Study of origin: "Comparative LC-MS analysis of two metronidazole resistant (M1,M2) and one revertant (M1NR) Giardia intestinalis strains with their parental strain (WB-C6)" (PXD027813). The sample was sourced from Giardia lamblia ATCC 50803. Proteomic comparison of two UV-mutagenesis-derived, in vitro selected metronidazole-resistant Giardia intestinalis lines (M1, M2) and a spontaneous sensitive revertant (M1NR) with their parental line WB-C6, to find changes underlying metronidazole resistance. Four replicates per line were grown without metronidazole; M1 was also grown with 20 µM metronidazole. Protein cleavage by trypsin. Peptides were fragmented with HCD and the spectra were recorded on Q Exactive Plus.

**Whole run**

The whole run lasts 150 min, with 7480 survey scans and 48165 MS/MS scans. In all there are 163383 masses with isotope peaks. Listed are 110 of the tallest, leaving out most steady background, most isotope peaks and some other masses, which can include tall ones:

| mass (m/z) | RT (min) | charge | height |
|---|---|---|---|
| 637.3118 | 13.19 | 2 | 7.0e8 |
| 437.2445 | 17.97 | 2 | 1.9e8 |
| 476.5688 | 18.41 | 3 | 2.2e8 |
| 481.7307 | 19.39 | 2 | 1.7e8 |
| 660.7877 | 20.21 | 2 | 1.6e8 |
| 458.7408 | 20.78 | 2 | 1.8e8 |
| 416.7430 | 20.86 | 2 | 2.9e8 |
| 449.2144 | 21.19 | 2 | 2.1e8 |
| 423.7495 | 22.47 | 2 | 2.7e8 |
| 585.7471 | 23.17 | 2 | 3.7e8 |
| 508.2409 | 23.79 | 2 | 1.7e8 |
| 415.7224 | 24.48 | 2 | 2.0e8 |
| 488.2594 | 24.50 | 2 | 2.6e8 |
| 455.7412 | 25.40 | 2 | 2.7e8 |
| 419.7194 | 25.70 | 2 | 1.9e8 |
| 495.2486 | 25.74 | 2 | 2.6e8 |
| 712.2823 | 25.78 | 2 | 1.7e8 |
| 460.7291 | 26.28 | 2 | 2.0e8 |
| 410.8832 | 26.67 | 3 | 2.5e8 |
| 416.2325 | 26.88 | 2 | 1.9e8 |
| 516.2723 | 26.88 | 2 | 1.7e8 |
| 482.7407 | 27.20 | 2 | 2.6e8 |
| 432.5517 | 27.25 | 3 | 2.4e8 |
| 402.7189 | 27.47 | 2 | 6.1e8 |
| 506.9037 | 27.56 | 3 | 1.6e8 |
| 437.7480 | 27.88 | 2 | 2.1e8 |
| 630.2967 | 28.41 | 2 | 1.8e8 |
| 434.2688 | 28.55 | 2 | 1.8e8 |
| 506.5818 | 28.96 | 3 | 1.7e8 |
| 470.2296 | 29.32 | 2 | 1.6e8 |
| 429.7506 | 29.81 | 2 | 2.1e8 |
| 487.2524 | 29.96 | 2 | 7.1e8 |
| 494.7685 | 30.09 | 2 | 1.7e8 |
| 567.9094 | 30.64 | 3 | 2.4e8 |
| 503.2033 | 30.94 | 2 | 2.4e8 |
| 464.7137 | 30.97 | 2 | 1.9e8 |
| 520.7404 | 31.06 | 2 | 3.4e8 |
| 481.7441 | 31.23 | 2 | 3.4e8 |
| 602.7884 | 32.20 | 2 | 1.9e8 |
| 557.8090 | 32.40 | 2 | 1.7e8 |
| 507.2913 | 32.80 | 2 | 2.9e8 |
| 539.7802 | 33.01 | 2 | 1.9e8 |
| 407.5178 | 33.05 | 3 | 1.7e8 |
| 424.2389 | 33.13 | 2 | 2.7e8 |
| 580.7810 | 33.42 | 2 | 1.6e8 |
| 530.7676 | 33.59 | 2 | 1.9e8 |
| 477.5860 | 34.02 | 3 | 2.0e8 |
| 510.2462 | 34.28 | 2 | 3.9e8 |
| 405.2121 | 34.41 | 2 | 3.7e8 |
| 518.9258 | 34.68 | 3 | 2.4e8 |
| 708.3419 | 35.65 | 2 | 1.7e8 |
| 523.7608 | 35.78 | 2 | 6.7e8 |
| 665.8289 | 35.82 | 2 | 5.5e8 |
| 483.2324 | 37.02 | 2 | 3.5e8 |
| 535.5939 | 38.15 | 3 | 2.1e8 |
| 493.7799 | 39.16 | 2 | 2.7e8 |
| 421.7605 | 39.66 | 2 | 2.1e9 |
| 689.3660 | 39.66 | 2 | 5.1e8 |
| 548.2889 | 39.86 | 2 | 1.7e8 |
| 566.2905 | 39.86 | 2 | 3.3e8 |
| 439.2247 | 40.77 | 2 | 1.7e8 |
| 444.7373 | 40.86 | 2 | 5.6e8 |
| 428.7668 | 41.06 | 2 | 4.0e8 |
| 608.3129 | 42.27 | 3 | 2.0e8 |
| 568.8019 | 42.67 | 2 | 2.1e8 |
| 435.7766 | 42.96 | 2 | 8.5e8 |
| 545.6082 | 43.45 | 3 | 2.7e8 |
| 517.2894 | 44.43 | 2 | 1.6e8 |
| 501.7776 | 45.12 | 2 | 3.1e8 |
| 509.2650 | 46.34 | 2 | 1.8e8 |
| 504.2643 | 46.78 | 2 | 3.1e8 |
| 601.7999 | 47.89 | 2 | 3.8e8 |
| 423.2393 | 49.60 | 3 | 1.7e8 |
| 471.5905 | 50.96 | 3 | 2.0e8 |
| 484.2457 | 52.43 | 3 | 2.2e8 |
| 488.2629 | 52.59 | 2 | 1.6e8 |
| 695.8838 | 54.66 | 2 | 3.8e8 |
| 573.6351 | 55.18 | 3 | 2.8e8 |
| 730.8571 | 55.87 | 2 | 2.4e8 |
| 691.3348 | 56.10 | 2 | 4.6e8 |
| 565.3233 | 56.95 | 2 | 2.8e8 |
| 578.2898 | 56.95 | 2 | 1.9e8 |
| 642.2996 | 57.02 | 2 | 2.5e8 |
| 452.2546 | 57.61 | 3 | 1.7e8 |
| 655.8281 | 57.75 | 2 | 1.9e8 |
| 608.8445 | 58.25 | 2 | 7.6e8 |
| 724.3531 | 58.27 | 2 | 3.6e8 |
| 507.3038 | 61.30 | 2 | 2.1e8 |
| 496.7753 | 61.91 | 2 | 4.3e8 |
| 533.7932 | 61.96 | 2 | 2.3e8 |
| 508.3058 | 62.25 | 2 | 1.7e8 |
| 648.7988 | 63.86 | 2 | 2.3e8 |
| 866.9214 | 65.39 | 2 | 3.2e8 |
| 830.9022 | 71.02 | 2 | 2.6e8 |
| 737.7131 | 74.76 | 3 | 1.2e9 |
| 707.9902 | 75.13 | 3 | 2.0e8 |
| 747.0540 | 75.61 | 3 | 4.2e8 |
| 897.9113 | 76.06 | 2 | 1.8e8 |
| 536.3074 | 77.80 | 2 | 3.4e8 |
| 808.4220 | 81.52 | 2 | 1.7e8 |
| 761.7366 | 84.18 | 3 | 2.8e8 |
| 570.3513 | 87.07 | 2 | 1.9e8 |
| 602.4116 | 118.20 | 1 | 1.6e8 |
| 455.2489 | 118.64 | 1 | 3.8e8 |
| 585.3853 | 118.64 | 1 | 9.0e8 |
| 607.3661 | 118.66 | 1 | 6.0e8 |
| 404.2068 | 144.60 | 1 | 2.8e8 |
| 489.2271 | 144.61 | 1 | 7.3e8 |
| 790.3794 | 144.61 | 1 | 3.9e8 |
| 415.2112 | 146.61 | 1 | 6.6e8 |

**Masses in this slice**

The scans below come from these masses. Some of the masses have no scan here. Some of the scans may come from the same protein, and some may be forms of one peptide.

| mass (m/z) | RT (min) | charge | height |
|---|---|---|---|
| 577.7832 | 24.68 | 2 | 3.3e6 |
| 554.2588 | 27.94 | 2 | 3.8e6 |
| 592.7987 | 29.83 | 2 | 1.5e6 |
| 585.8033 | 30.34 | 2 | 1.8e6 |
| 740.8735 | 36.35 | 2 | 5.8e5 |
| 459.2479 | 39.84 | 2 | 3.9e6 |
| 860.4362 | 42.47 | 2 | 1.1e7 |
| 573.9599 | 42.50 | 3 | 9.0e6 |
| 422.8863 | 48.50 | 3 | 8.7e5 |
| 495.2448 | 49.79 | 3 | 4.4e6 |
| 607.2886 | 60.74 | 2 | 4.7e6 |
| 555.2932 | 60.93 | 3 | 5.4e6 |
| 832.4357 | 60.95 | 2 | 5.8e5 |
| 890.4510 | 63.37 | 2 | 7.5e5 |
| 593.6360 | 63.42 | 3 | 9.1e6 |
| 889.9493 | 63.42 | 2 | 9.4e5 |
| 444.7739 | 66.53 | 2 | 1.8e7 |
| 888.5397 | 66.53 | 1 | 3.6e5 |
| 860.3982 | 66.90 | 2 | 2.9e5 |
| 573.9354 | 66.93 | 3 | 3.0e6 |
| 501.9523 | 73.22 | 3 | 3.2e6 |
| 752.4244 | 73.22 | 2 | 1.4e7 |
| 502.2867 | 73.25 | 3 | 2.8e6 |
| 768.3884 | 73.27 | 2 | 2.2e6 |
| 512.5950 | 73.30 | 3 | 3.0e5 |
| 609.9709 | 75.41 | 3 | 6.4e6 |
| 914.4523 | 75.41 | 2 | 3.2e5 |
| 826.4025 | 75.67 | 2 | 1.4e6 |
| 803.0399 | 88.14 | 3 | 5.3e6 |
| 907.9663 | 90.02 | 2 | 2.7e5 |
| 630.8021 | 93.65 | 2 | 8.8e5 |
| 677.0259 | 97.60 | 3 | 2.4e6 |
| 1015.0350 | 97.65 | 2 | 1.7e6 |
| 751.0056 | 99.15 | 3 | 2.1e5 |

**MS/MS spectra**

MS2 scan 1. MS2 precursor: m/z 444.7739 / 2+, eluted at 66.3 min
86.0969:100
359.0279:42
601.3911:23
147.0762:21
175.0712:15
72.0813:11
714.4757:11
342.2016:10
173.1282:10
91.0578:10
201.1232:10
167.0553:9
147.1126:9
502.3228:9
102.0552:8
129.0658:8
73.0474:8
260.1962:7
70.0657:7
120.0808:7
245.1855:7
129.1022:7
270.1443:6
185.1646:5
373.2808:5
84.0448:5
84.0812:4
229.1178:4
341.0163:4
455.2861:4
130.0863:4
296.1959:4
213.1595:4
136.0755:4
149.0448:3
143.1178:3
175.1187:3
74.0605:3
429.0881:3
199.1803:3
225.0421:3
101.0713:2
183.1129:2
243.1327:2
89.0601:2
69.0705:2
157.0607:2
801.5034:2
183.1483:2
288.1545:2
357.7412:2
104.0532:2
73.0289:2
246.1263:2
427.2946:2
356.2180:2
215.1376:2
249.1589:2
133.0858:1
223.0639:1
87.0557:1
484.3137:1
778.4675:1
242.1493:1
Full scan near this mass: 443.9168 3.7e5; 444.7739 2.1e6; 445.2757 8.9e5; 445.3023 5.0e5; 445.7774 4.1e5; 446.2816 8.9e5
Proposed peptide: SSIVELLK
Probability correct: 99%
What each peak is: immonium V at 72.0813; immonium E-H2O at 84.0448; immonium K-NH3 at 84.0812; immonium L/I at 86.0969; immonium E at 102.0552; y1-H2O at 129.1022; y1-NH3 at 130.0863; a2 at 147.0762; y1 at 147.1126; b2-H2O at 157.0607; int(SI-CO) at 173.1282; b2 at 175.0712; int(SI-H2O) at 183.1129; int(IV-CO) at 185.1646; int(SI) at 201.1232; int(IV) at 213.1595; int(EL-CO) at 215.1376; int(VE) at 229.1178; int(EL) at 243.1327; y2 at 260.1962; b3-H2O at 270.1443; b3 at 288.1545; int(IVE) at 342.2016; int(ELL) at 356.2180; y6^2 at 357.7412; y3 at 373.2808; int(IVEL) at 455.2861; y4-H2O at 484.3137; y4 at 502.3228; y5 at 601.3911; y6 at 714.4757; y7 at 801.5034

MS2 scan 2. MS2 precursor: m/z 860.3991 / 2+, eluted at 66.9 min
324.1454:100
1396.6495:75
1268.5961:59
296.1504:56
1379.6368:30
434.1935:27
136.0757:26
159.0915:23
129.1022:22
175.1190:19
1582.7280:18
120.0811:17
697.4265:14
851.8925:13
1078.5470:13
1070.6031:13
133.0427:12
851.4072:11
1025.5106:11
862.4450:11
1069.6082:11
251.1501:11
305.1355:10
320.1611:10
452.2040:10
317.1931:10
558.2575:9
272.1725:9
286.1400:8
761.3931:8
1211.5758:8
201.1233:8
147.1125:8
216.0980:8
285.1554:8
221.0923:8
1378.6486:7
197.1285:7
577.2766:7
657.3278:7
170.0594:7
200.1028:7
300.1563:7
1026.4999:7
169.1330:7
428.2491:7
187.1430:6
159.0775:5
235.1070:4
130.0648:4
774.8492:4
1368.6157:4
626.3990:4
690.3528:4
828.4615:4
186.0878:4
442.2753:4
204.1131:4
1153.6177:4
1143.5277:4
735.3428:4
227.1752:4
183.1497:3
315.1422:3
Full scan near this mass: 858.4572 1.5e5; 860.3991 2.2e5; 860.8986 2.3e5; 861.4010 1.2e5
Proposed peptide: HWQGGEYTALMEAAR
Probability correct: 99%
What each peak is: immonium Y at 136.0757; immonium W at 159.0915; y1 at 175.1190; int(QG) at 186.0878; a2 at 296.1504; y3 at 317.1931; b2 at 324.1454; b3-H2O at 434.1935; b3 at 452.2040; y5 at 577.2766; y6 at 690.3528; y7 at 761.3931; precursor-NH3^2 at 851.8925; y8 at 862.4450; y9 at 1025.5106; b10 at 1143.5277; y11 at 1211.5758; y12 at 1268.5961; y13-H2O at 1378.6486; y13-NH3 at 1379.6368; y13 at 1396.6495; y14 at 1582.7280

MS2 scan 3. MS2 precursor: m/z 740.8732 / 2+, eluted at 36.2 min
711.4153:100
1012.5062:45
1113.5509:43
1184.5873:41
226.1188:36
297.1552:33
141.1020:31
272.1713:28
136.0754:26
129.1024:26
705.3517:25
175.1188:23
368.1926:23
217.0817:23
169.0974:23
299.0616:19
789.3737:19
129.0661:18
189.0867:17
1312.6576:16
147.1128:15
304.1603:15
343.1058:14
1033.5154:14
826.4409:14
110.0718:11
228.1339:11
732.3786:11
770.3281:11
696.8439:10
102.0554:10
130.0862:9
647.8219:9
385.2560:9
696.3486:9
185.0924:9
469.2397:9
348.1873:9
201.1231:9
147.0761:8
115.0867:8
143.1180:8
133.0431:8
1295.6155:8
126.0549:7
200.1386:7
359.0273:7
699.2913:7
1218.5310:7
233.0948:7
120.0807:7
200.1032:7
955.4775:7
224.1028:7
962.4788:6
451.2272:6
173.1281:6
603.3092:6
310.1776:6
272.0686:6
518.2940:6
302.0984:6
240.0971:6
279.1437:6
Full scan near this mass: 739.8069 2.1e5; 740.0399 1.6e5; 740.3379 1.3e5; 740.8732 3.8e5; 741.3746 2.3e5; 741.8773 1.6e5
Proposed peptide: APQATGEDPQTLPR
Probability correct: 99%
What each peak is: immonium E at 102.0554; a2 at 141.1020; b2 at 169.0974; y1 at 175.1188; int(QA) at 200.1032; int(PQ) at 226.1188; y2 at 272.1713; b3-H2O at 279.1437; b3 at 297.1552; int(GED) at 302.0984; b4 at 368.1926; y3 at 385.2560; b5-H2O at 451.2272; b5 at 469.2397; y12-H2O^2 at 647.8219; y13-H2O^2 at 696.3486; y13-NH3^2 at 696.8439; y13^2 at 705.3517; y6 at 711.4153; b8 at 770.3281; y7 at 826.4409; y8 at 955.4775; y9 at 1012.5062; y10 at 1113.5509; y11 at 1184.5873; y12-NH3 at 1295.6155; y12 at 1312.6576

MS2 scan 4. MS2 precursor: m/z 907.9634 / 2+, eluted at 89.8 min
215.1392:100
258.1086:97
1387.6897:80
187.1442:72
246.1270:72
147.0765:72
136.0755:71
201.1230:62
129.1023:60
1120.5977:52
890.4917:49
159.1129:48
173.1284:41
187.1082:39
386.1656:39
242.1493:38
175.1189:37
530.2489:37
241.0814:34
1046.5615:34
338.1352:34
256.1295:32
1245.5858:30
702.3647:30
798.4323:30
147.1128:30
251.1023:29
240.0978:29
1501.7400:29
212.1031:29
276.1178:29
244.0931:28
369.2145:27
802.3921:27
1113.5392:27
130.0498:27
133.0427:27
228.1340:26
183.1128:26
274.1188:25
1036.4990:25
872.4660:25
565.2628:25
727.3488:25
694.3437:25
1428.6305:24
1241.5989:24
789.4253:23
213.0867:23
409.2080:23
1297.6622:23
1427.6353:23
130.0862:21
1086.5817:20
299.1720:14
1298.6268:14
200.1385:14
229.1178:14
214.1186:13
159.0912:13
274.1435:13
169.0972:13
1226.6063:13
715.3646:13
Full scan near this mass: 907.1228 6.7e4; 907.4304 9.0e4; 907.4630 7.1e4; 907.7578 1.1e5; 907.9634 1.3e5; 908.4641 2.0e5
Proposed peptide: TLVNPDEGVTELMVAAR
Probability correct: 75%
What each peak is: y1 at 175.1189; a2 at 187.1442; b2 at 215.1392; int(VAA) at 242.1493; y13^2 at 694.3437; y7 at 789.4253; y8-H2O at 872.4660; y8 at 890.4917; y10 at 1046.5615; y13 at 1387.6897; y14 at 1501.7400

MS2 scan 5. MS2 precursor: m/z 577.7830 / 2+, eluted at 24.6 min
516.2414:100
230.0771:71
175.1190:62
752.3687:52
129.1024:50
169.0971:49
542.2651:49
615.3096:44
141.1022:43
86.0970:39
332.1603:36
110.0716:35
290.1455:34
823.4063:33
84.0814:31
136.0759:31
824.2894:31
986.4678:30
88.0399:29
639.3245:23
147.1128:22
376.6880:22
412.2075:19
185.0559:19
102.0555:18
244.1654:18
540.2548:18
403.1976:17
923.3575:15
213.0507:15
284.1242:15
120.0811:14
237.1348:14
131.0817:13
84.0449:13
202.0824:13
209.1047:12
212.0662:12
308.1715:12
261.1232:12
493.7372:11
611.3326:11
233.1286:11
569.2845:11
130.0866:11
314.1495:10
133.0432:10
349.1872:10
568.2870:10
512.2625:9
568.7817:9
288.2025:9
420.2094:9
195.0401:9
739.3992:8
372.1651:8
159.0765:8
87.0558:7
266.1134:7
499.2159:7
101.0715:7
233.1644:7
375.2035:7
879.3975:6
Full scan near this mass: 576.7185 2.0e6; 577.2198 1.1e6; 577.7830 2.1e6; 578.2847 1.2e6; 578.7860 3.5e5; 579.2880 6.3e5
Proposed peptide: APYAHVPEDR
Probability correct: 99%
What each peak is: immonium E-H2O at 84.0449; immonium D at 88.0399; immonium E at 102.0555; immonium H at 110.0716; immonium Y at 136.0759; a2 at 141.1022; b2 at 169.0971; y1 at 175.1190; int(AH) at 209.1047; int(PY-CO) at 233.1286; int(HV) at 237.1348; int(PY) at 261.1232; y2 at 290.1455; int(AHV) at 308.1715; b3-H2O at 314.1495; b3 at 332.1603; int(YAH) at 372.1651; a4 at 375.2035; y6^2 at 376.6880; b4 at 403.1976; y7^2 at 412.2075; y8^2 at 493.7372; y4-NH3 at 499.2159; a5 at 512.2625; y4 at 516.2414; b5 at 540.2548; y9^2 at 542.2651; int(PYAHV) at 568.2870; precursor-H2O^2 at 568.7817; precursor-H2O^2 13C at 569.2845; a6 at 611.3326; y5 at 615.3096; b6 at 639.3245; y6 at 752.3687; y7 at 823.4063; y8 at 986.4678

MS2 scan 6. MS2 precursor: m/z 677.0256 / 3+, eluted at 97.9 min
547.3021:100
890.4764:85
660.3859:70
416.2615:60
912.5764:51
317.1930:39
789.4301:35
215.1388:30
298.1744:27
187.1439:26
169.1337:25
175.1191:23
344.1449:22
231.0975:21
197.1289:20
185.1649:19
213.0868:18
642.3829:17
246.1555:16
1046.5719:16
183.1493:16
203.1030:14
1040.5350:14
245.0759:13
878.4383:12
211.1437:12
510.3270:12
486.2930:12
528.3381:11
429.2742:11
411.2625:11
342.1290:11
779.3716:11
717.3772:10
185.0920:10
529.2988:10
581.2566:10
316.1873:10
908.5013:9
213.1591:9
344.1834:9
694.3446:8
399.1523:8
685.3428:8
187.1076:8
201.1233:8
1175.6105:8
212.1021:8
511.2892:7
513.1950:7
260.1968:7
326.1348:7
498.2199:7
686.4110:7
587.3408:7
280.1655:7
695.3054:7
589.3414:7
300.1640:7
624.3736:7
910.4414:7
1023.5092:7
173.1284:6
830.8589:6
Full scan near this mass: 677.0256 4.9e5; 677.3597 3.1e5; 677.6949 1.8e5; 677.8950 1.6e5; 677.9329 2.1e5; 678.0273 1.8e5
Proposed peptide: LTTLVNPDEGVTELMVAAR
Probability correct: 99%
What each peak is: int(VT-CO) at 173.1284; y1 at 175.1191; int(PD-CO) at 185.0920; int(LV-CO) at 185.1649; a2 at 187.1439; b2-H2O at 197.1289; int(VT) at 201.1233; int(TT) at 203.1030; int(NP) at 212.1021; int(PD) at 213.0868; int(LV) at 213.1591; b2 at 215.1388; int(TE) at 231.0975; int(DE) at 245.0759; y2 at 246.1555; b3-H2O at 298.1744; y3-NH3 at 300.1640; b3 at 316.1873; y3 at 317.1930; int(PDE) at 342.1290; int(TEL) at 344.1834; int(PDEG) at 399.1523; b4-H2O at 411.2625; y4 at 416.2615; b4 at 429.2742; int(PDEGV) at 498.2199; b5-H2O at 510.3270; b5 at 528.3381; y5 at 547.3021; b6-H2O at 624.3736; b6 at 642.3829; y6 at 660.3859; y13-H2O^2 at 685.3428; y13^2 at 694.3446; y7 at 789.4301; y8 at 890.4764; b10 at 1040.5350; y10 at 1046.5719; y11 at 1175.6105

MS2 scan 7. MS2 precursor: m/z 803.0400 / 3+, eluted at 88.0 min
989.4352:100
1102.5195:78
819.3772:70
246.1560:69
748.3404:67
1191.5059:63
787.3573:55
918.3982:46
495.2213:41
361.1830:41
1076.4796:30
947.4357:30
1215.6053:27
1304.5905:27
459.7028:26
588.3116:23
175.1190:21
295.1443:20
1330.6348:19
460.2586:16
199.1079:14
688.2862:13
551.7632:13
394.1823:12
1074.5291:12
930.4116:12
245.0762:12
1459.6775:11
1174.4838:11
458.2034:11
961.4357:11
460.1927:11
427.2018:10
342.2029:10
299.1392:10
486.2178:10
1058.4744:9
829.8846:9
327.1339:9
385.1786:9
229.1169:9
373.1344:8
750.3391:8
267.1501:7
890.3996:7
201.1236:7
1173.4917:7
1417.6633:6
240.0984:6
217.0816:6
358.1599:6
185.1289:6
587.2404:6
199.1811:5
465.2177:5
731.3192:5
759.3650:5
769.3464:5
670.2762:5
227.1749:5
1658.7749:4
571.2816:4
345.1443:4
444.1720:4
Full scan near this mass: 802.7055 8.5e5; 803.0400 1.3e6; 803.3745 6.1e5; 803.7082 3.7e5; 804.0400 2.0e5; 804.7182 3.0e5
Proposed peptide: RGDEETVMALLDEQAC[Carbamidomethyl]QVDAR as its M+1 isotope
Probability correct: 99%
What each peak is: y1 at 175.1190; int(AL) at 185.1289; int(LL-CO) at 199.1811; int(TV) at 201.1236; int(DE-CO) at 217.0816; int(LL) at 227.1749; int(LD) at 229.1169; int(DE) at 245.0762; y2 at 246.1560; int(LLD) at 342.2029; int(LDE) at 358.1599; y3 at 361.1830; int(DEQ) at 373.1344; b7-H2O^2 at 385.1786; b7^2 at 394.1823; int(DEQA) at 444.1720; b4 at 458.2034; b8^2 at 459.7028; y8-H2O^2 at 465.2177; b9-H2O^2 at 486.2178; b9^2 at 495.2213; b10^2 at 551.7632; y5-NH3 at 571.2816; b5 at 587.2404; y5 at 588.3116; b6-H2O at 670.2762; b6 at 688.2862; y6-NH3 at 731.3192; y6 at 748.3404; a7 at 759.3650; b7-H2O at 769.3464; b7 at 787.3573; y7 at 819.3772; b15^2 at 829.8846; a8 at 890.3996; b8 at 918.3982; y8-NH3 at 930.4116; y8 at 947.4357; a9 at 961.4357; b9 at 989.4352; y9-H2O at 1058.4744; a10 at 1074.5291; y9 at 1076.4796; b10 at 1102.5195; y10-H2O at 1173.4917; y10-NH3 at 1174.4838; y10 at 1191.5059; b11 at 1215.6053; y11 at 1304.5905; b12 at 1330.6348; y12 at 1417.6633; b13 at 1459.6775; b15 at 1658.7749

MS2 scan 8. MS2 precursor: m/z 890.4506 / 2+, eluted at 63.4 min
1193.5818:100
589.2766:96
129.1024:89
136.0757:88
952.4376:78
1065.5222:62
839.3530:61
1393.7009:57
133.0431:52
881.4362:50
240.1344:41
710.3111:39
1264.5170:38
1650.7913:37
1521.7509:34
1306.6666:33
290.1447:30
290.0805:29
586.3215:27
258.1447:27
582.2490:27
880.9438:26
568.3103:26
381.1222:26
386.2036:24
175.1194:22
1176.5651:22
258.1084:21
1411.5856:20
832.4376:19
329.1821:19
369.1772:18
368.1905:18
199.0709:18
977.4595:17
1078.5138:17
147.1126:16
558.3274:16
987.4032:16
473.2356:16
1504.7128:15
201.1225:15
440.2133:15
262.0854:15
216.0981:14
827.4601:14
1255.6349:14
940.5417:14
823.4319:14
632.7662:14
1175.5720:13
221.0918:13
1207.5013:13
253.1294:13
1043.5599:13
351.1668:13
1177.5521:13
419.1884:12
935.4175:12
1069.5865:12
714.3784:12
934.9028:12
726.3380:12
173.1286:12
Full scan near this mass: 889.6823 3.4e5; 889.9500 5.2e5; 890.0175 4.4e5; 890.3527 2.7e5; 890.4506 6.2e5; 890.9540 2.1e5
Proposed peptide: KEQSIQLLEQYERD as its M+1 isotope
Probability correct: 99%
What each peak is: immonium Y at 136.0757; int(SI-CO) at 173.1286; int(SI) at 201.1225; int(QS) at 216.0981; b2-H2O at 240.1344; int(EQ) at 258.1084; b2 at 258.1447; y2 at 290.1447; int(QSI) at 329.1821; b3-H2O at 368.1905; b3-NH3 at 369.1772; b3 at 386.2036; y3 at 419.1884; b4 at 473.2356; a5 at 558.3274; b5-H2O at 568.3103; y4 at 582.2490; b5 at 586.3215; y5 at 710.3111; b6 at 714.3784; b13^2 at 823.4319; b7 at 827.4601; y6 at 839.3530; precursor-H2O^2 at 880.9438; precursor-NH3^2 at 881.4362; y7-NH3 at 935.4175; b8 at 940.5417; y7 at 952.4376; y8 at 1065.5222; b9 at 1069.5865; y9-H2O at 1175.5720; y9-H2O 13C at 1176.5651; y9 at 1193.5818; y10 at 1306.6666; y11 at 1393.7009; y12 at 1521.7509; y13 at 1650.7913

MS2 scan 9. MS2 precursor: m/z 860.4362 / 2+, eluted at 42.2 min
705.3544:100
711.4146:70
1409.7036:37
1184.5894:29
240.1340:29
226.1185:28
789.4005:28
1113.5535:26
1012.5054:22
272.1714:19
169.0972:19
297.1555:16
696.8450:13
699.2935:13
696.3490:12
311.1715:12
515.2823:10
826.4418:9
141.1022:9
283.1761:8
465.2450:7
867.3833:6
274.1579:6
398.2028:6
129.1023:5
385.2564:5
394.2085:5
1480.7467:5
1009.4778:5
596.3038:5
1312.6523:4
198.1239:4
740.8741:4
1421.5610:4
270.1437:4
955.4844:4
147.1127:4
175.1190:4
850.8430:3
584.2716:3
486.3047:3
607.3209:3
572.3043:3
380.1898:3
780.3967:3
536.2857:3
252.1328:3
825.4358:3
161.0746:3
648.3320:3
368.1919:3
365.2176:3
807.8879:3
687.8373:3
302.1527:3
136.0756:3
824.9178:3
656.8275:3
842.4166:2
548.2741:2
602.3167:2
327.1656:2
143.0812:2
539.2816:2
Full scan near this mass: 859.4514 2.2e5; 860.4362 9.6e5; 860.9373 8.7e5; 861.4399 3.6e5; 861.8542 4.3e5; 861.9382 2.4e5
Compared with scan 3, the neutral mass is about 239.13 Da heavier. The peaks in common include that scan's y6, y7, y8, y9, y10, y11, y12 and y13^2. Moved by the same mass: that scan's b3 to 536.2857 (b6 here), b4 to 607.3209 (b7 here).
Proposed peptide: AAPAPQATGEDPQTLPR
Probability correct: 99%
What each peak is: int(AP-CO) at 141.1022; b2 at 143.0812; int(AP) at 169.0972; y1 at 175.1190; int(PQ-CO) at 198.1239; int(PQ) at 226.1185; b3 at 240.1340; y2 at 272.1714; a4 at 283.1761; int(APQ) at 297.1555; b4 at 311.1715; int(PQT) at 327.1656; int(APQA) at 368.1919; y3 at 385.2564; int(PAPQ) at 394.2085; int(PQAT) at 398.2028; int(PAPQA) at 465.2450; y4 at 486.3047; b6 at 536.2857; y10-H2O^2 at 548.2741; int(PQATGE) at 584.2716; b7 at 607.3209; y12^2 at 656.8275; y13-H2O^2 at 696.3490; y13-NH3^2 at 696.8450; y13^2 at 705.3544; y6 at 711.4146; y14^2 at 740.8741; y15-H2O^2 at 780.3967; y15^2 at 789.4005; y16^2 at 824.9178; y7 at 826.4418; y8 at 955.4844; y9 at 1012.5054; y10 at 1113.5535; y11 at 1184.5894; y12 at 1312.6523; y13 at 1409.7036; y14 at 1480.7467

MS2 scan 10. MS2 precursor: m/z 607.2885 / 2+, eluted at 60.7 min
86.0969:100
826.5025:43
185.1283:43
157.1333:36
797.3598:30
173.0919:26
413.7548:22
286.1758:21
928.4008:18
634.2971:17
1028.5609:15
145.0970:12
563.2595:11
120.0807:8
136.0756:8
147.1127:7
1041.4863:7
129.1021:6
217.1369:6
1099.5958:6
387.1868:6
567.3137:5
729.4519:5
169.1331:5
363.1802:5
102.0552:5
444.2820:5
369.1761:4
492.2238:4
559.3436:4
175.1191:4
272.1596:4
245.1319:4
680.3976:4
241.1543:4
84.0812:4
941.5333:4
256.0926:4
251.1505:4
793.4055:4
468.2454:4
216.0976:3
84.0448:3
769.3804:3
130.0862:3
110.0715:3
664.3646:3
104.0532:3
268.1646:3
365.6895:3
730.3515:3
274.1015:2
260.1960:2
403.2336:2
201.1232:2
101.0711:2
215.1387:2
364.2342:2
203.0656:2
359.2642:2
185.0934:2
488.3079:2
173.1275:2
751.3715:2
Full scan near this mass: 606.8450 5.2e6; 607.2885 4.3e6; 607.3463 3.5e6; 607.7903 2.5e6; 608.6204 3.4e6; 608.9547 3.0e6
Proposed peptide: TALMYAAEMGR
Probability correct: 99%
What each peak is: immonium E-H2O at 84.0448; immonium L/I at 86.0969; immonium E at 102.0552; immonium M at 104.0532; immonium Y at 136.0756; a2 at 145.0970; b2 at 173.0919; y1 at 175.1191; int(LM-CO) at 217.1369; int(LM) at 245.1319; b3-H2O at 268.1646; b3 at 286.1758; y3 at 363.1802; y4 at 492.2238; y5 at 563.2595; y6 at 634.2971; y7 at 797.3598; y8 at 928.4008; y9 at 1041.4863
Further peaks fit a co-eluting peptide: IASDPGLAEVIK (2+), giving y1 at 147.1127; b2 at 185.1283; y2 at 260.1960; b3 at 272.1596; y3 at 359.2642; b4 at 387.1868; y4 at 488.3079; y5 at 559.3436; y7 at 729.4519; y8 at 826.5025; y9 at 941.5333; y10 at 1028.5609; y11 at 1099.5958

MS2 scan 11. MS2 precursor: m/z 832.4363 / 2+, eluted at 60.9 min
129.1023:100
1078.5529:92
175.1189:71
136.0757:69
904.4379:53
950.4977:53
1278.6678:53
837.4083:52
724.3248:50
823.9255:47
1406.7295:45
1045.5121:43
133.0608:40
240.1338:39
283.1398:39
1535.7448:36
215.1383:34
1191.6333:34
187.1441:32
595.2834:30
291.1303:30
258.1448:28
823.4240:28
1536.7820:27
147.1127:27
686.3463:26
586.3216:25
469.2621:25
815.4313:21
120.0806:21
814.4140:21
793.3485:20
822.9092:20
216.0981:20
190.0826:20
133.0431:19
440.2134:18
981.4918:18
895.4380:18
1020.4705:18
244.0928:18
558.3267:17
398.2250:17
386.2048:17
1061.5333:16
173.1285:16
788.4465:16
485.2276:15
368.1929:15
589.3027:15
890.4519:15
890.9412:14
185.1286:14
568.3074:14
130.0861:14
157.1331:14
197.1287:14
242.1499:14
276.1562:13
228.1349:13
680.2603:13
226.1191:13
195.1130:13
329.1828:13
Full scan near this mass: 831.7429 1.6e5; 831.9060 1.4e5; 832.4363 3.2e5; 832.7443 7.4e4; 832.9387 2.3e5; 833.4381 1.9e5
Proposed peptide: KEQSIQLLEQYER
Probability correct: 99%
What each peak is: immonium Y at 136.0757; y1 at 175.1189; int(QS) at 216.0981; b2-H2O at 240.1338; int(IQ) at 242.1499; b2 at 258.1448; int(QSI) at 329.1828; b3-H2O at 368.1929; b3 at 386.2048; a5 at 558.3267; b5-H2O at 568.3074; b5 at 586.3216; y4 at 595.2834; y5 at 724.3248; precursor-H2O^2 at 823.4240; precursor-NH3^2 at 823.9255; y6 at 837.4083; y7 at 950.4977; y8-NH3 at 1061.5333; y8 at 1078.5529; y9 at 1191.6333; y10 at 1278.6678; y11 at 1406.7295

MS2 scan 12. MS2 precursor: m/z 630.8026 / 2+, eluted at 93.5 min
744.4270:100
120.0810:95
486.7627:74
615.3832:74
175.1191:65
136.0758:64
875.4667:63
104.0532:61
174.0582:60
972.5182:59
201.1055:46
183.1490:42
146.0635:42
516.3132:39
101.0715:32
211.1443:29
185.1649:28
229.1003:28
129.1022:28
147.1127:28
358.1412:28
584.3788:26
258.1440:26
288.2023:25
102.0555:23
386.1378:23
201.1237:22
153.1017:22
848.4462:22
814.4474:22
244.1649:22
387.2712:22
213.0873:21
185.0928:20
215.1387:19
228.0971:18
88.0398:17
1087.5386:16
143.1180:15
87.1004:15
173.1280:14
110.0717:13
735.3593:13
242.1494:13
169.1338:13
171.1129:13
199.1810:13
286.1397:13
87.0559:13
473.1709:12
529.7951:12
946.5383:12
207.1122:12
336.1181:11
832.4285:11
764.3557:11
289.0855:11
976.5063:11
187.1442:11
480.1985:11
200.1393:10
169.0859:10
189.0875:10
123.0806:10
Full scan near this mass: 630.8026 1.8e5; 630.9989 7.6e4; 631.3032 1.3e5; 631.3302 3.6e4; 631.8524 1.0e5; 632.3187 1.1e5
Proposed peptide: [Acetyl]-MDPMEVEVIR
Probability correct: 99%
What each peak is: immonium D at 88.0398; immonium E at 102.0555; immonium M at 104.0532; a1 at 146.0635; b1 at 174.0582; y1 at 175.1191; int(DP-CO) at 185.0928; int(PM-CO) at 201.1055; int(DP) at 213.0873; int(PM) at 229.1003; y2 at 288.2023; b2 at 289.0855; a3 at 358.1412; b3 at 386.1378; y3 at 387.2712; int(DPME) at 473.1709; y8^2 at 486.7627; y4 at 516.3132; y5 at 615.3832; y6 at 744.4270; y7 at 875.4667; y8 at 972.5182; y9 at 1087.5386

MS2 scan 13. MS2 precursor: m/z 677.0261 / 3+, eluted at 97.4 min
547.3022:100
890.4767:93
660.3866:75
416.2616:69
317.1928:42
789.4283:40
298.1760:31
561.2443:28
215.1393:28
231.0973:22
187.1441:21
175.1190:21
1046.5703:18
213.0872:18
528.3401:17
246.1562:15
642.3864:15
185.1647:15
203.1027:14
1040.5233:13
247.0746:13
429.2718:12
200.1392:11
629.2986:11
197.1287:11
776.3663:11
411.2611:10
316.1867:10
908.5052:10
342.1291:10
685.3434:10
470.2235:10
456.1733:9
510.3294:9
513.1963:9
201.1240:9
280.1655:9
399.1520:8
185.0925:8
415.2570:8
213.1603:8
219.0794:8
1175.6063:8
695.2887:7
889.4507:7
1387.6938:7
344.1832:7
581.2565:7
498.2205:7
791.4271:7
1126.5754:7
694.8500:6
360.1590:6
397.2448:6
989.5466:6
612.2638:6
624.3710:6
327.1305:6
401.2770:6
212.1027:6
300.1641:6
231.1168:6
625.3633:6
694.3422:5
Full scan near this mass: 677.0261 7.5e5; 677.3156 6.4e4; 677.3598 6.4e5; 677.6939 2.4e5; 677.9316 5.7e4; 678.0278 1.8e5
Same precursor as scan 6. The peaks in common include that scan's y4, y5, y6, y7, y8, y10, y11 and y13^2.
Proposed peptide: LTTLVNPDEGVTELMVAAR
Probability correct: 99%
What each peak is: y1 at 175.1190; int(PD-CO) at 185.0925; int(LV-CO) at 185.1647; a2 at 187.1441; b2-H2O at 197.1287; int(VT) at 201.1240; int(TT) at 203.1027; int(NP) at 212.1027; int(PD) at 213.0872; int(LV) at 213.1603; b2 at 215.1393; int(TE) at 231.0973; int(MV) at 231.1168; y2 at 246.1562; b3-H2O at 298.1760; y3-NH3 at 300.1641; b3 at 316.1867; y3 at 317.1928; int(NPD) at 327.1305; int(PDE) at 342.1291; int(TEL) at 344.1832; int(PDEG) at 399.1520; a4 at 401.2770; b4-H2O at 411.2611; int(TTLV) at 415.2570; y4 at 416.2616; b4 at 429.2718; int(NPDE) at 456.1733; int(PDEGV) at 498.2205; b5-H2O at 510.3294; b5 at 528.3401; y5 at 547.3022; b6-H2O at 624.3710; b6 at 642.3864; y6 at 660.3866; y13-H2O^2 at 685.3434; y13^2 at 694.3422; y13^2 13C at 694.8500; y7 at 789.4283; y8 at 890.4767; y9 at 989.5466; b10 at 1040.5233; y10 at 1046.5703; y11 at 1175.6063; y13 at 1387.6938

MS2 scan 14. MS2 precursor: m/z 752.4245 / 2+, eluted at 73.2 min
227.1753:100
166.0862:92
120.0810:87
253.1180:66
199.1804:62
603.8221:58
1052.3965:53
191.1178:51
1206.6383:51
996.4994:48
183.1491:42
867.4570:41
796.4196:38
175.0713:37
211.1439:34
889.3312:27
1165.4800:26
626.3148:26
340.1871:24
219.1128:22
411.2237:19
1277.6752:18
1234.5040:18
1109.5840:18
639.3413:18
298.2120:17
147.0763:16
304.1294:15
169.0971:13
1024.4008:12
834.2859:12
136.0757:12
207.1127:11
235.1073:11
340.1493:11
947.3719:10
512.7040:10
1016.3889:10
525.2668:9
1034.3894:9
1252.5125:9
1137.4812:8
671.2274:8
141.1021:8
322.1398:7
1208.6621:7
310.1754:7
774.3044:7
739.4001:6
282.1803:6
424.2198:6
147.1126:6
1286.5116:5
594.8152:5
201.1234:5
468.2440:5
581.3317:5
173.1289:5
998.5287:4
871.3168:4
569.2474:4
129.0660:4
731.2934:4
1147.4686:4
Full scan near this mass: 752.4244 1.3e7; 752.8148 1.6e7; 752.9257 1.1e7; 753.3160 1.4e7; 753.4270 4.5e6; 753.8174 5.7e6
Proposed peptide: ILAPLEAGITTNYK
Probability correct: 99%
What each peak is: immonium Y at 136.0757; y1 at 147.1126; a2 at 199.1804; b2 at 227.1753; int(LAP) at 282.1803; b3 at 298.2120; y2 at 310.1754; int(PLE) at 340.1871; int(APLE) at 411.2237; y3 at 424.2198; int(PLEAG) at 468.2440; y4 at 525.2668; int(PLEAGI) at 581.3317; y11-H2O^2 at 594.8152; y11^2 at 603.8221; y5 at 626.3148; y12^2 at 639.3413; y6 at 739.4001; y7 at 796.4196; y8 at 867.4570; y9 at 996.4994; y10 at 1109.5840; y11 at 1206.6383; y12 at 1277.6752

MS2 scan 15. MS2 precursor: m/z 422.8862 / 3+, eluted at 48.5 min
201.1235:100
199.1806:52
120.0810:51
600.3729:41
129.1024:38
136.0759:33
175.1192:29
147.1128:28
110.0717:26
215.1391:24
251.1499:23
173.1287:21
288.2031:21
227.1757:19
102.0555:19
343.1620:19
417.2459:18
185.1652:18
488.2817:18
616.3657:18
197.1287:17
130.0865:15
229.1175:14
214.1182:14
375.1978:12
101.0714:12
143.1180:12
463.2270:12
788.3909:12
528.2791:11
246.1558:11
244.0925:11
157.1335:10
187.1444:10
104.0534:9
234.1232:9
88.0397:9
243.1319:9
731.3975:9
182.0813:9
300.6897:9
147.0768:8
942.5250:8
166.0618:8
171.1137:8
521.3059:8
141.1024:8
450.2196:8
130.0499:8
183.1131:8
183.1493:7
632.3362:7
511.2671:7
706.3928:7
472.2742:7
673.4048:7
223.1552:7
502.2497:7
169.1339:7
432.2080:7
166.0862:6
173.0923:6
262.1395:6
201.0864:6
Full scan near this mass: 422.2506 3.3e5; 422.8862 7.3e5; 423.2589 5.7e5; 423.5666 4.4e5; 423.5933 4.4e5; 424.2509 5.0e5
Proposed peptide: DILHGDAQELR
Probability correct: 99%
What each peak is: a1 at 88.0397; immonium Q at 101.0714; immonium E at 102.0555; immonium H at 110.0717; y1 at 175.1192; a2 at 201.1235; b2 at 229.1175; int(GDA) at 244.0925; y2 at 288.2031; y3 at 417.2459; y8^2 at 463.2270; y4-NH3 at 528.2791; y7 at 788.3909

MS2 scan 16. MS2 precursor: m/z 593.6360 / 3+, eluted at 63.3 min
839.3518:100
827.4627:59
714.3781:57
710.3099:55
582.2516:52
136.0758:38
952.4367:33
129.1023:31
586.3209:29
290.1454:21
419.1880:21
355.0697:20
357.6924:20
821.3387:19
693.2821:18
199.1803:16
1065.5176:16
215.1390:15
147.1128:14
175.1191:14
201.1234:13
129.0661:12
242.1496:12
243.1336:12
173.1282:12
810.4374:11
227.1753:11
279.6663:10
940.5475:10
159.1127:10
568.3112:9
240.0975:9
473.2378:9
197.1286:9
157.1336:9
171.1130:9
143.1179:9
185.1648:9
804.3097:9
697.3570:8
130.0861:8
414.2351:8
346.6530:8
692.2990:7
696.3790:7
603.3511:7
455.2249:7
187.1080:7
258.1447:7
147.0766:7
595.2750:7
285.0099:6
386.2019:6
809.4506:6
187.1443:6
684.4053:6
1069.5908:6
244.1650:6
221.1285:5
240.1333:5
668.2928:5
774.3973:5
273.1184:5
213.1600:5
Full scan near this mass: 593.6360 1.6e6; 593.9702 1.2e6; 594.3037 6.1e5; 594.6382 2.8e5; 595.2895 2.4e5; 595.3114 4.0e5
Against scan 11, the neutral mass is about 115.03 Da heavier. The peaks in common include that scan's b2, b3 and b5. Moved by the same mass: scan 11's y1 to 290.1454 (y2 here), y4 to 710.3099 (y5 here), y5 to 839.3518 (y6 here), y6 to 952.4367 (y7 here), y7 to 1065.5176 (y8 here).
Proposed peptide: KEQSIQLLEQYERD
Probability correct: 99%
What each peak is: immonium Y at 136.0758; int(SI-CO) at 173.1282; int(LL-CO) at 199.1803; int(SI) at 201.1234; int(LE-CO) at 215.1390; int(LL) at 227.1753; b2-H2O at 240.1333; int(IQ) at 242.1496; int(LE) at 243.1336; b2 at 258.1447; y2-NH3 at 273.1184; y2 at 290.1454; y5-H2O^2 at 346.6530; b6^2 at 357.6924; b3 at 386.2019; b7^2 at 414.2351; y3 at 419.1880; b4-H2O at 455.2249; b4 at 473.2378; b5-H2O at 568.3112; y4 at 582.2516; b5 at 586.3209; y5-H2O at 692.2990; y5-NH3 at 693.2821; y11^2 at 697.3570; y5 at 710.3099; b6 at 714.3781; b7-H2O at 809.4506; b7-NH3 at 810.4374; y6-H2O at 821.3387; b7 at 827.4627; y6 at 839.3518; b8 at 940.5475; y7 at 952.4367; y8 at 1065.5176; b9 at 1069.5908

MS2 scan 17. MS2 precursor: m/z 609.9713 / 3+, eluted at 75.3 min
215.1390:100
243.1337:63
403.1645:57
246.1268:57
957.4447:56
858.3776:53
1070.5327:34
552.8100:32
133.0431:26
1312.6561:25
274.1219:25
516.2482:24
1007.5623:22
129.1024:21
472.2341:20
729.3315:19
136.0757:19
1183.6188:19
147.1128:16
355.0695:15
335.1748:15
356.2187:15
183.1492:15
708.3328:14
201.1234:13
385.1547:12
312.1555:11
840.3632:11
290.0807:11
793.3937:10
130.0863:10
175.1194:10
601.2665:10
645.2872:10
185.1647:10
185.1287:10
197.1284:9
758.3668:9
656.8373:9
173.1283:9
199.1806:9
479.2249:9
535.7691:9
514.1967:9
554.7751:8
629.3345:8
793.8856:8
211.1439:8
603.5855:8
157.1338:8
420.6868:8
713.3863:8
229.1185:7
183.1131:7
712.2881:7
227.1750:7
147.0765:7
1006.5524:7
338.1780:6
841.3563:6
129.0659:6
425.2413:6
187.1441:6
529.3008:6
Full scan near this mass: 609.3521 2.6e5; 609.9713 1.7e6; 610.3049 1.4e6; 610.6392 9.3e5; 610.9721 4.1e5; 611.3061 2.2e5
Proposed peptide: LEC[Carbamidomethyl]IELLVEQEHGMK
Probability correct: 99%
What each peak is: y1-H2O at 129.1024; y1-NH3 at 130.0863; immonium C(cam) at 133.0431; y1 at 147.1128; int(LL-CO) at 199.1806; int(VE-CO) at 201.1234; a2 at 215.1390; int(LL) at 227.1750; int(VE) at 229.1185; b2 at 243.1337; int(C[Carbamidomethyl]I-CO) at 246.1268; int(C[Carbamidomethyl]I) at 274.1219; int(EC[Carbamidomethyl]) at 290.0807; y3 at 335.1748; int(IEL) at 356.2187; b3-H2O at 385.1547; b3 at 403.1645; y7-H2O^2 at 420.6868; y4 at 472.2341; y8^2 at 479.2249; b4 at 516.2482; y9^2 at 535.7691; b5 at 645.2872; y11^2 at 656.8373; y6 at 729.3315; b6 at 758.3668; y13^2 at 793.3937; y7-H2O at 840.3632; y7-NH3 at 841.3563; y7 at 858.3776; y8 at 957.4447; y9 at 1070.5327; y10 at 1183.6188; y11 at 1312.6561

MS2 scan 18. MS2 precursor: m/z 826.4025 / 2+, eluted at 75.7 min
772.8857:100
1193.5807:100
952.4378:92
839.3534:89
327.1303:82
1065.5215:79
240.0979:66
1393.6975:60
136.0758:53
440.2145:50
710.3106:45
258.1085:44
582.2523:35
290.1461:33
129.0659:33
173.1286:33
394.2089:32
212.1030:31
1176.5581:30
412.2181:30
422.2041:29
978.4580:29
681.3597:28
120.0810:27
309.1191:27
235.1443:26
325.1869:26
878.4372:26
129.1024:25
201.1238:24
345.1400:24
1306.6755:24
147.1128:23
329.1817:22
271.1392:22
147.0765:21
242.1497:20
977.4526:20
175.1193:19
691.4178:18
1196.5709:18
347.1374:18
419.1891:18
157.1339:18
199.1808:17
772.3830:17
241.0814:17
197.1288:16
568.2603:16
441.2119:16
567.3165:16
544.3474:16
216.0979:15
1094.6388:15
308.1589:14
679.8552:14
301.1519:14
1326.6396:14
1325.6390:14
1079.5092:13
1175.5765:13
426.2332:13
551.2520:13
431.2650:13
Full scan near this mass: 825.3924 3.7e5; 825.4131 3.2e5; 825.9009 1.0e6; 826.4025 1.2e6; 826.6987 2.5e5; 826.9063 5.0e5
Proposed peptide: EQSIQLLEQYERD as its M+1 isotope
Probability correct: 99%
What each peak is: immonium Y at 136.0758; int(SI-CO) at 173.1286; int(SI) at 201.1238; int(QS) at 216.0979; b2-H2O at 240.0979; b2-NH3 at 241.0814; int(IQ) at 242.1497; b2 at 258.1085; y2 at 290.1461; b3-H2O at 327.1303; int(QSI) at 329.1817; b3 at 345.1400; y3 at 419.1891; b4-H2O at 440.2145; y4 at 582.2523; b6-H2O at 681.3597; y5 at 710.3106; y6 at 839.3534; y7 at 952.4378; y8 at 1065.5215; y9-H2O at 1175.5765; y9-NH3 at 1176.5581; y9 at 1193.5807; y10 at 1306.6755; y11 at 1393.6975

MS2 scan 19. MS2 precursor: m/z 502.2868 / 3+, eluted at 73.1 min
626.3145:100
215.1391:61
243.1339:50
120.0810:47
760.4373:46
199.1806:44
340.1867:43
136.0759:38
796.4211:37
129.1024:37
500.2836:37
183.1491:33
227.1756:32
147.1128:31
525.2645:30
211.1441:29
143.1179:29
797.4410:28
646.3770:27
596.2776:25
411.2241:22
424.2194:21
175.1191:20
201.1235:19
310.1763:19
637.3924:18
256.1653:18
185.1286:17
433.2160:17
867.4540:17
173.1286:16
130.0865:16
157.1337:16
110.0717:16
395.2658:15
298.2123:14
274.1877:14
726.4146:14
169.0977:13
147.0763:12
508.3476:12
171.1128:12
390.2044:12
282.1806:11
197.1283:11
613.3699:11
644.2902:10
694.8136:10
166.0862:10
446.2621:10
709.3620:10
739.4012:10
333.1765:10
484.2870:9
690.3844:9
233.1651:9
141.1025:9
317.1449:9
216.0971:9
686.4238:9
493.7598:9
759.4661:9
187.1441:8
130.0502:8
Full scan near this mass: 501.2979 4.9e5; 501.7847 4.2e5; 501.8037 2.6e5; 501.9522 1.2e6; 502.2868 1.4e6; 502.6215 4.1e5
Proposed peptide: ILAPLEAGITTNYK as its M+1 isotope
Probability correct: 99%
What each peak is: y1-H2O at 129.1024; y1-NH3 at 130.0865; immonium Y at 136.0759; y2-NH3^2 at 147.0763; y1 at 147.1128; a2 at 199.1806; b2 at 227.1756; int(LAP) at 282.1806; b3 at 298.2123; y2 at 310.1763; int(TTN) at 317.1449; int(PLE) at 340.1867; y7-NH3^2 at 390.2044; b4 at 395.2658; int(APLE) at 411.2241; y3 at 424.2194; b5 at 508.3476; y4 at 525.2645; y5 at 626.3145; b6 at 637.3924; y6 at 739.4012; y7 at 796.4211; y8 at 867.4540

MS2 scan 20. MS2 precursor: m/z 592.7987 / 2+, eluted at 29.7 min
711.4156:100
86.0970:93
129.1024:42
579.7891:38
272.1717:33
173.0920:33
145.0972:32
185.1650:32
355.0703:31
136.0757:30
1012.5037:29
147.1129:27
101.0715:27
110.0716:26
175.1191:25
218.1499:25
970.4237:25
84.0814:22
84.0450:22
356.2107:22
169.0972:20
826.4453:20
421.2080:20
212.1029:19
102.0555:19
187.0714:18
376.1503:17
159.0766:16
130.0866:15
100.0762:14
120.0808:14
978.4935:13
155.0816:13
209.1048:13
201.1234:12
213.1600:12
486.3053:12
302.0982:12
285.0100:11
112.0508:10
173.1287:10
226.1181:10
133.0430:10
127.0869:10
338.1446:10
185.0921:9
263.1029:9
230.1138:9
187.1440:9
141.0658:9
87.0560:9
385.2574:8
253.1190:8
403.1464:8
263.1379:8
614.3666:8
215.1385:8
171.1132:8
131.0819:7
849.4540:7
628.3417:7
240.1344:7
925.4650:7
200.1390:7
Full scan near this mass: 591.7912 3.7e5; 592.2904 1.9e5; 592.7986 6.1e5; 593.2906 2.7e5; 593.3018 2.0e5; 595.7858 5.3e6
Against scan 3, the neutral mass is about 296.15 Da lighter. The peaks in common include scan 3's y1, y2, y3, y6, y7 and y9. Moved by the same mass: that scan's b5 to 173.0920 (b2 here).
Proposed peptide: ATGEDPQTLPR
Probability correct: 99%
What each peak is: immonium E-H2O at 84.0450; immonium L/I at 86.0970; immonium Q at 101.0715; immonium E at 102.0555; a2 at 145.0972; b2-H2O at 155.0816; b2 at 173.0920; y1 at 175.1191; b3-H2O at 212.1029; b3 at 230.1138; y2 at 272.1717; int(GED) at 302.0982; y6^2 at 356.2107; y3 at 385.2574; int(TGED) at 403.1464; y4 at 486.3053; y5 at 614.3666; y6 at 711.4156; y7 at 826.4453; y9 at 1012.5037

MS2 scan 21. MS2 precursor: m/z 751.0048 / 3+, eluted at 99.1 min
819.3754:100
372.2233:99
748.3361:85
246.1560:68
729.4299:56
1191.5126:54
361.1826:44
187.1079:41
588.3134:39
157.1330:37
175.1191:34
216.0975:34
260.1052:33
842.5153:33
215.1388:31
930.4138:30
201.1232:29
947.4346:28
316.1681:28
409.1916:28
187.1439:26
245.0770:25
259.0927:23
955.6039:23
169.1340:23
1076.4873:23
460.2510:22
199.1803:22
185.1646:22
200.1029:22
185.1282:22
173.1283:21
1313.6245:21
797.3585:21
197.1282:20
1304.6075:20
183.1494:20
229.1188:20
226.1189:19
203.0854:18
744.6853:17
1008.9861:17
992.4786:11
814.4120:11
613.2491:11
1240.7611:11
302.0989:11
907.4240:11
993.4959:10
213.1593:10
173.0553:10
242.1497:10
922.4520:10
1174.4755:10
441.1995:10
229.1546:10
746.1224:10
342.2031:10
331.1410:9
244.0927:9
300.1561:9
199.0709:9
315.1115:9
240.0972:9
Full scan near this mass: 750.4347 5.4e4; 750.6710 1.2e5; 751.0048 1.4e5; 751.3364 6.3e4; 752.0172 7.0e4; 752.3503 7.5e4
Proposed peptide: GDEETVMALLDEQAC[Carbamidomethyl]QVDAR as its M+1 isotope
Probability correct: 99%
What each peak is: b2 at 173.0553; y1 at 175.1191; y2 at 246.1560; b3 at 302.0989; int(MAL) at 316.1681; int(LLD) at 342.2031; y3 at 361.1826; y4 at 460.2510; y5 at 588.3134; b6-H2O at 613.2491; y6 at 748.3361; y7 at 819.3754; y8-NH3 at 930.4138; y8 at 947.4346; y9 at 1076.4873; y10-NH3 at 1174.4755; y10 at 1191.5126; y11 at 1304.6075

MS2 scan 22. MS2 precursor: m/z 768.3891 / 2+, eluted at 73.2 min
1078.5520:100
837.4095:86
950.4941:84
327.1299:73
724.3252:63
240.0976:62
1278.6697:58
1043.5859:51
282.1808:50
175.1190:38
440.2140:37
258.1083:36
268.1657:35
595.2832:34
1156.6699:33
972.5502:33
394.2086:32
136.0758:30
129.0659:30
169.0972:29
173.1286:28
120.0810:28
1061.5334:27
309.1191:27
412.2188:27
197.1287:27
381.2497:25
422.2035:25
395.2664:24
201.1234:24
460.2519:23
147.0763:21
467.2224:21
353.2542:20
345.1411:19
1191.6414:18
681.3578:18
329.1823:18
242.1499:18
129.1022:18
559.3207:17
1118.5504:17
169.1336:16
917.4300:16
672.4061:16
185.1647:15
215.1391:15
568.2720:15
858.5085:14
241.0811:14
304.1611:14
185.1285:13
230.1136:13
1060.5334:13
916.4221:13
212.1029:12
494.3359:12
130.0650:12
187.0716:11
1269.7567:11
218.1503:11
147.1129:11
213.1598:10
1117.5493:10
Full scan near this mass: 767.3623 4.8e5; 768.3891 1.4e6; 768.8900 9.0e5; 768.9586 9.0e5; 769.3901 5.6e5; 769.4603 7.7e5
Compared with scan 11, the neutral mass is about 128.09 Da lighter. The peaks in common include scan 11's y1, y4, y5, y6, y7, y8, y9 and y10. Moved by the same mass: scan 11's b3 to 258.1083 (b2 here).
Proposed peptide: EQSIQLLEQYER
Probability correct: 99%
What each peak is: immonium Y at 136.0758; int(SI-CO) at 173.1286; y1 at 175.1190; int(SI) at 201.1234; a2 at 230.1136; b2-H2O at 240.0976; b2-NH3 at 241.0811; int(IQ) at 242.1499; b2 at 258.1083; y2 at 304.1611; b3-H2O at 327.1299; int(QSI) at 329.1823; b3 at 345.1411; b4-H2O at 440.2140; y3 at 467.2224; b5-H2O at 568.2720; y4 at 595.2832; b6-H2O at 681.3578; y5 at 724.3252; y6 at 837.4095; y7 at 950.4941; y8-H2O at 1060.5334; y8-NH3 at 1061.5334; y8 at 1078.5520; y9 at 1191.6414; y10 at 1278.6697
Further peaks fit a co-eluting peptide: VPALLANSVIVNQAK (2+), giving y1 at 147.1129; b2 at 197.1287; y2 at 218.1503; b3 at 268.1657; b4 at 381.2497; y4 at 460.2519; b5 at 494.3359; y5 at 559.3207; y6 at 672.4061; y8 at 858.5085; y9 at 972.5502; y10 at 1043.5859; y11 at 1156.6699; y12 at 1269.7567

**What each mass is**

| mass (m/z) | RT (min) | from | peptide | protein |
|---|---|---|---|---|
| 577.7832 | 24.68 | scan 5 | APYAHVPEDR | Ankyrin repeat protein 1 (A0A644F070) |
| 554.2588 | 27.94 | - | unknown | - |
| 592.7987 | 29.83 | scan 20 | ATGEDPQTLPR | Ankyrin repeat protein 1 (A0A644F070) |
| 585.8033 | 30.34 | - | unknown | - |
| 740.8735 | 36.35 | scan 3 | APQATGEDPQTLPR | Ankyrin repeat protein 1 (A0A644F070) |
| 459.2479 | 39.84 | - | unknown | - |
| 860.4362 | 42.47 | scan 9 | AAPAPQATGEDPQTLPR | Ankyrin repeat protein 1 (A0A644F070) |
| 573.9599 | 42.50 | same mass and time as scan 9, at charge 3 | AAPAPQATGEDPQTLPR | Ankyrin repeat protein 1 (A0A644F070) |
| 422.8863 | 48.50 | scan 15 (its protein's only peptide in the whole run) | DILHGDAQELR | tRNA-dihydrouridine(47) synthase [NAD(P)(+)] (A8BQN9) (rests on one peptide) |
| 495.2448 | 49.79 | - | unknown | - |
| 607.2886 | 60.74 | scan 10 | TALMYAAEMGR | Ankyrin repeat protein 1 (A0A644F070) |
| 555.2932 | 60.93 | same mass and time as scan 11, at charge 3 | KEQSIQLLEQYER | Ankyrin repeat protein 1 (A0A644F070) |
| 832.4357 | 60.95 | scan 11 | KEQSIQLLEQYER | Ankyrin repeat protein 1 (A0A644F070) |
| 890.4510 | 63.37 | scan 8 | KEQSIQLLEQYERD as its M+1 isotope | Ankyrin repeat protein 1 (A0A644F070) |
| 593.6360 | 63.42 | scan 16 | KEQSIQLLEQYERD | Ankyrin repeat protein 1 (A0A644F070) |
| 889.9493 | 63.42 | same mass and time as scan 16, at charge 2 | KEQSIQLLEQYERD | Ankyrin repeat protein 1 (A0A644F070) |
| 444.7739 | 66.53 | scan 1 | SSIVELLK | Ankyrin repeat protein 1 (A0A644F070) |
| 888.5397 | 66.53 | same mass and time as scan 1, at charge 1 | SSIVELLK | Ankyrin repeat protein 1 (A0A644F070) |
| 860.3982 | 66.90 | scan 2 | HWQGGEYTALMEAAR | Ankyrin repeat protein 1 (A0A644F070) |
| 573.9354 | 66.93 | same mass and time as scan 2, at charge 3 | HWQGGEYTALMEAAR | Ankyrin repeat protein 1 (A0A644F070) |
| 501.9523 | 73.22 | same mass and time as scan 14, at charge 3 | ILAPLEAGITTNYK | Ankyrin repeat protein 1 (A0A644F070) |
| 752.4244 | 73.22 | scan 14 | ILAPLEAGITTNYK | Ankyrin repeat protein 1 (A0A644F070) |
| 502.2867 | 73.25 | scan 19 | ILAPLEAGITTNYK as its M+1 isotope | Ankyrin repeat protein 1 (A0A644F070) |
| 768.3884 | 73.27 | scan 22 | EQSIQLLEQYER | Ankyrin repeat protein 1 (A0A644F070) |
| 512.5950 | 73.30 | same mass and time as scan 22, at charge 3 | EQSIQLLEQYER | Ankyrin repeat protein 1 (A0A644F070) |
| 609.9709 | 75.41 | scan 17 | LEC[Carbamidomethyl]IELLVEQEHGMK | Ankyrin repeat protein 1 (A0A644F070) |
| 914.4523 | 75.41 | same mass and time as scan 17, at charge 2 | LEC[Carbamidomethyl]IELLVEQEHGMK | Ankyrin repeat protein 1 (A0A644F070) |
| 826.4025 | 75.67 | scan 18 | EQSIQLLEQYERD as its M+1 isotope | Ankyrin repeat protein 1 (A0A644F070) |
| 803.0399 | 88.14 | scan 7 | RGDEETVMALLDEQAC[Carbamidomethyl]QVDAR as its M+1 isotope | Ankyrin repeat protein 1 (A0A644F070) |
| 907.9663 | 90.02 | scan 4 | TLVNPDEGVTELMVAAR (uncertain) | Ankyrin repeat protein 1 (A0A644F070), if the peptide is right |
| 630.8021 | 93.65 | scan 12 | [Acetyl]-MDPMEVEVIR | Ankyrin repeat protein 1 (A0A644F070) |
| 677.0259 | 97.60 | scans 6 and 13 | LTTLVNPDEGVTELMVAAR | Ankyrin repeat protein 1 (A0A644F070) |
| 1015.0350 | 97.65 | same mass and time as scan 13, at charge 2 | LTTLVNPDEGVTELMVAAR | Ankyrin repeat protein 1 (A0A644F070) |
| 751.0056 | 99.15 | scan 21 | GDEETVMALLDEQAC[Carbamidomethyl]QVDAR as its M+1 isotope | Ankyrin repeat protein 1 (A0A644F070) |

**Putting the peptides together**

- Scans 1, 2, 3, 5, 6, 7, 8, 9, 10, 11, 12, 13, 14, 16, 17, 18, 19, 20, 21 and 22: 17 peptides of Ankyrin repeat protein 1 (GL50803_0015410, A0A644F070). These scans cover residues 1-10, 32-88, 91-109, 169-197, 201-215 and 228-251 of its 251 residues. Scan 4 may belong here too.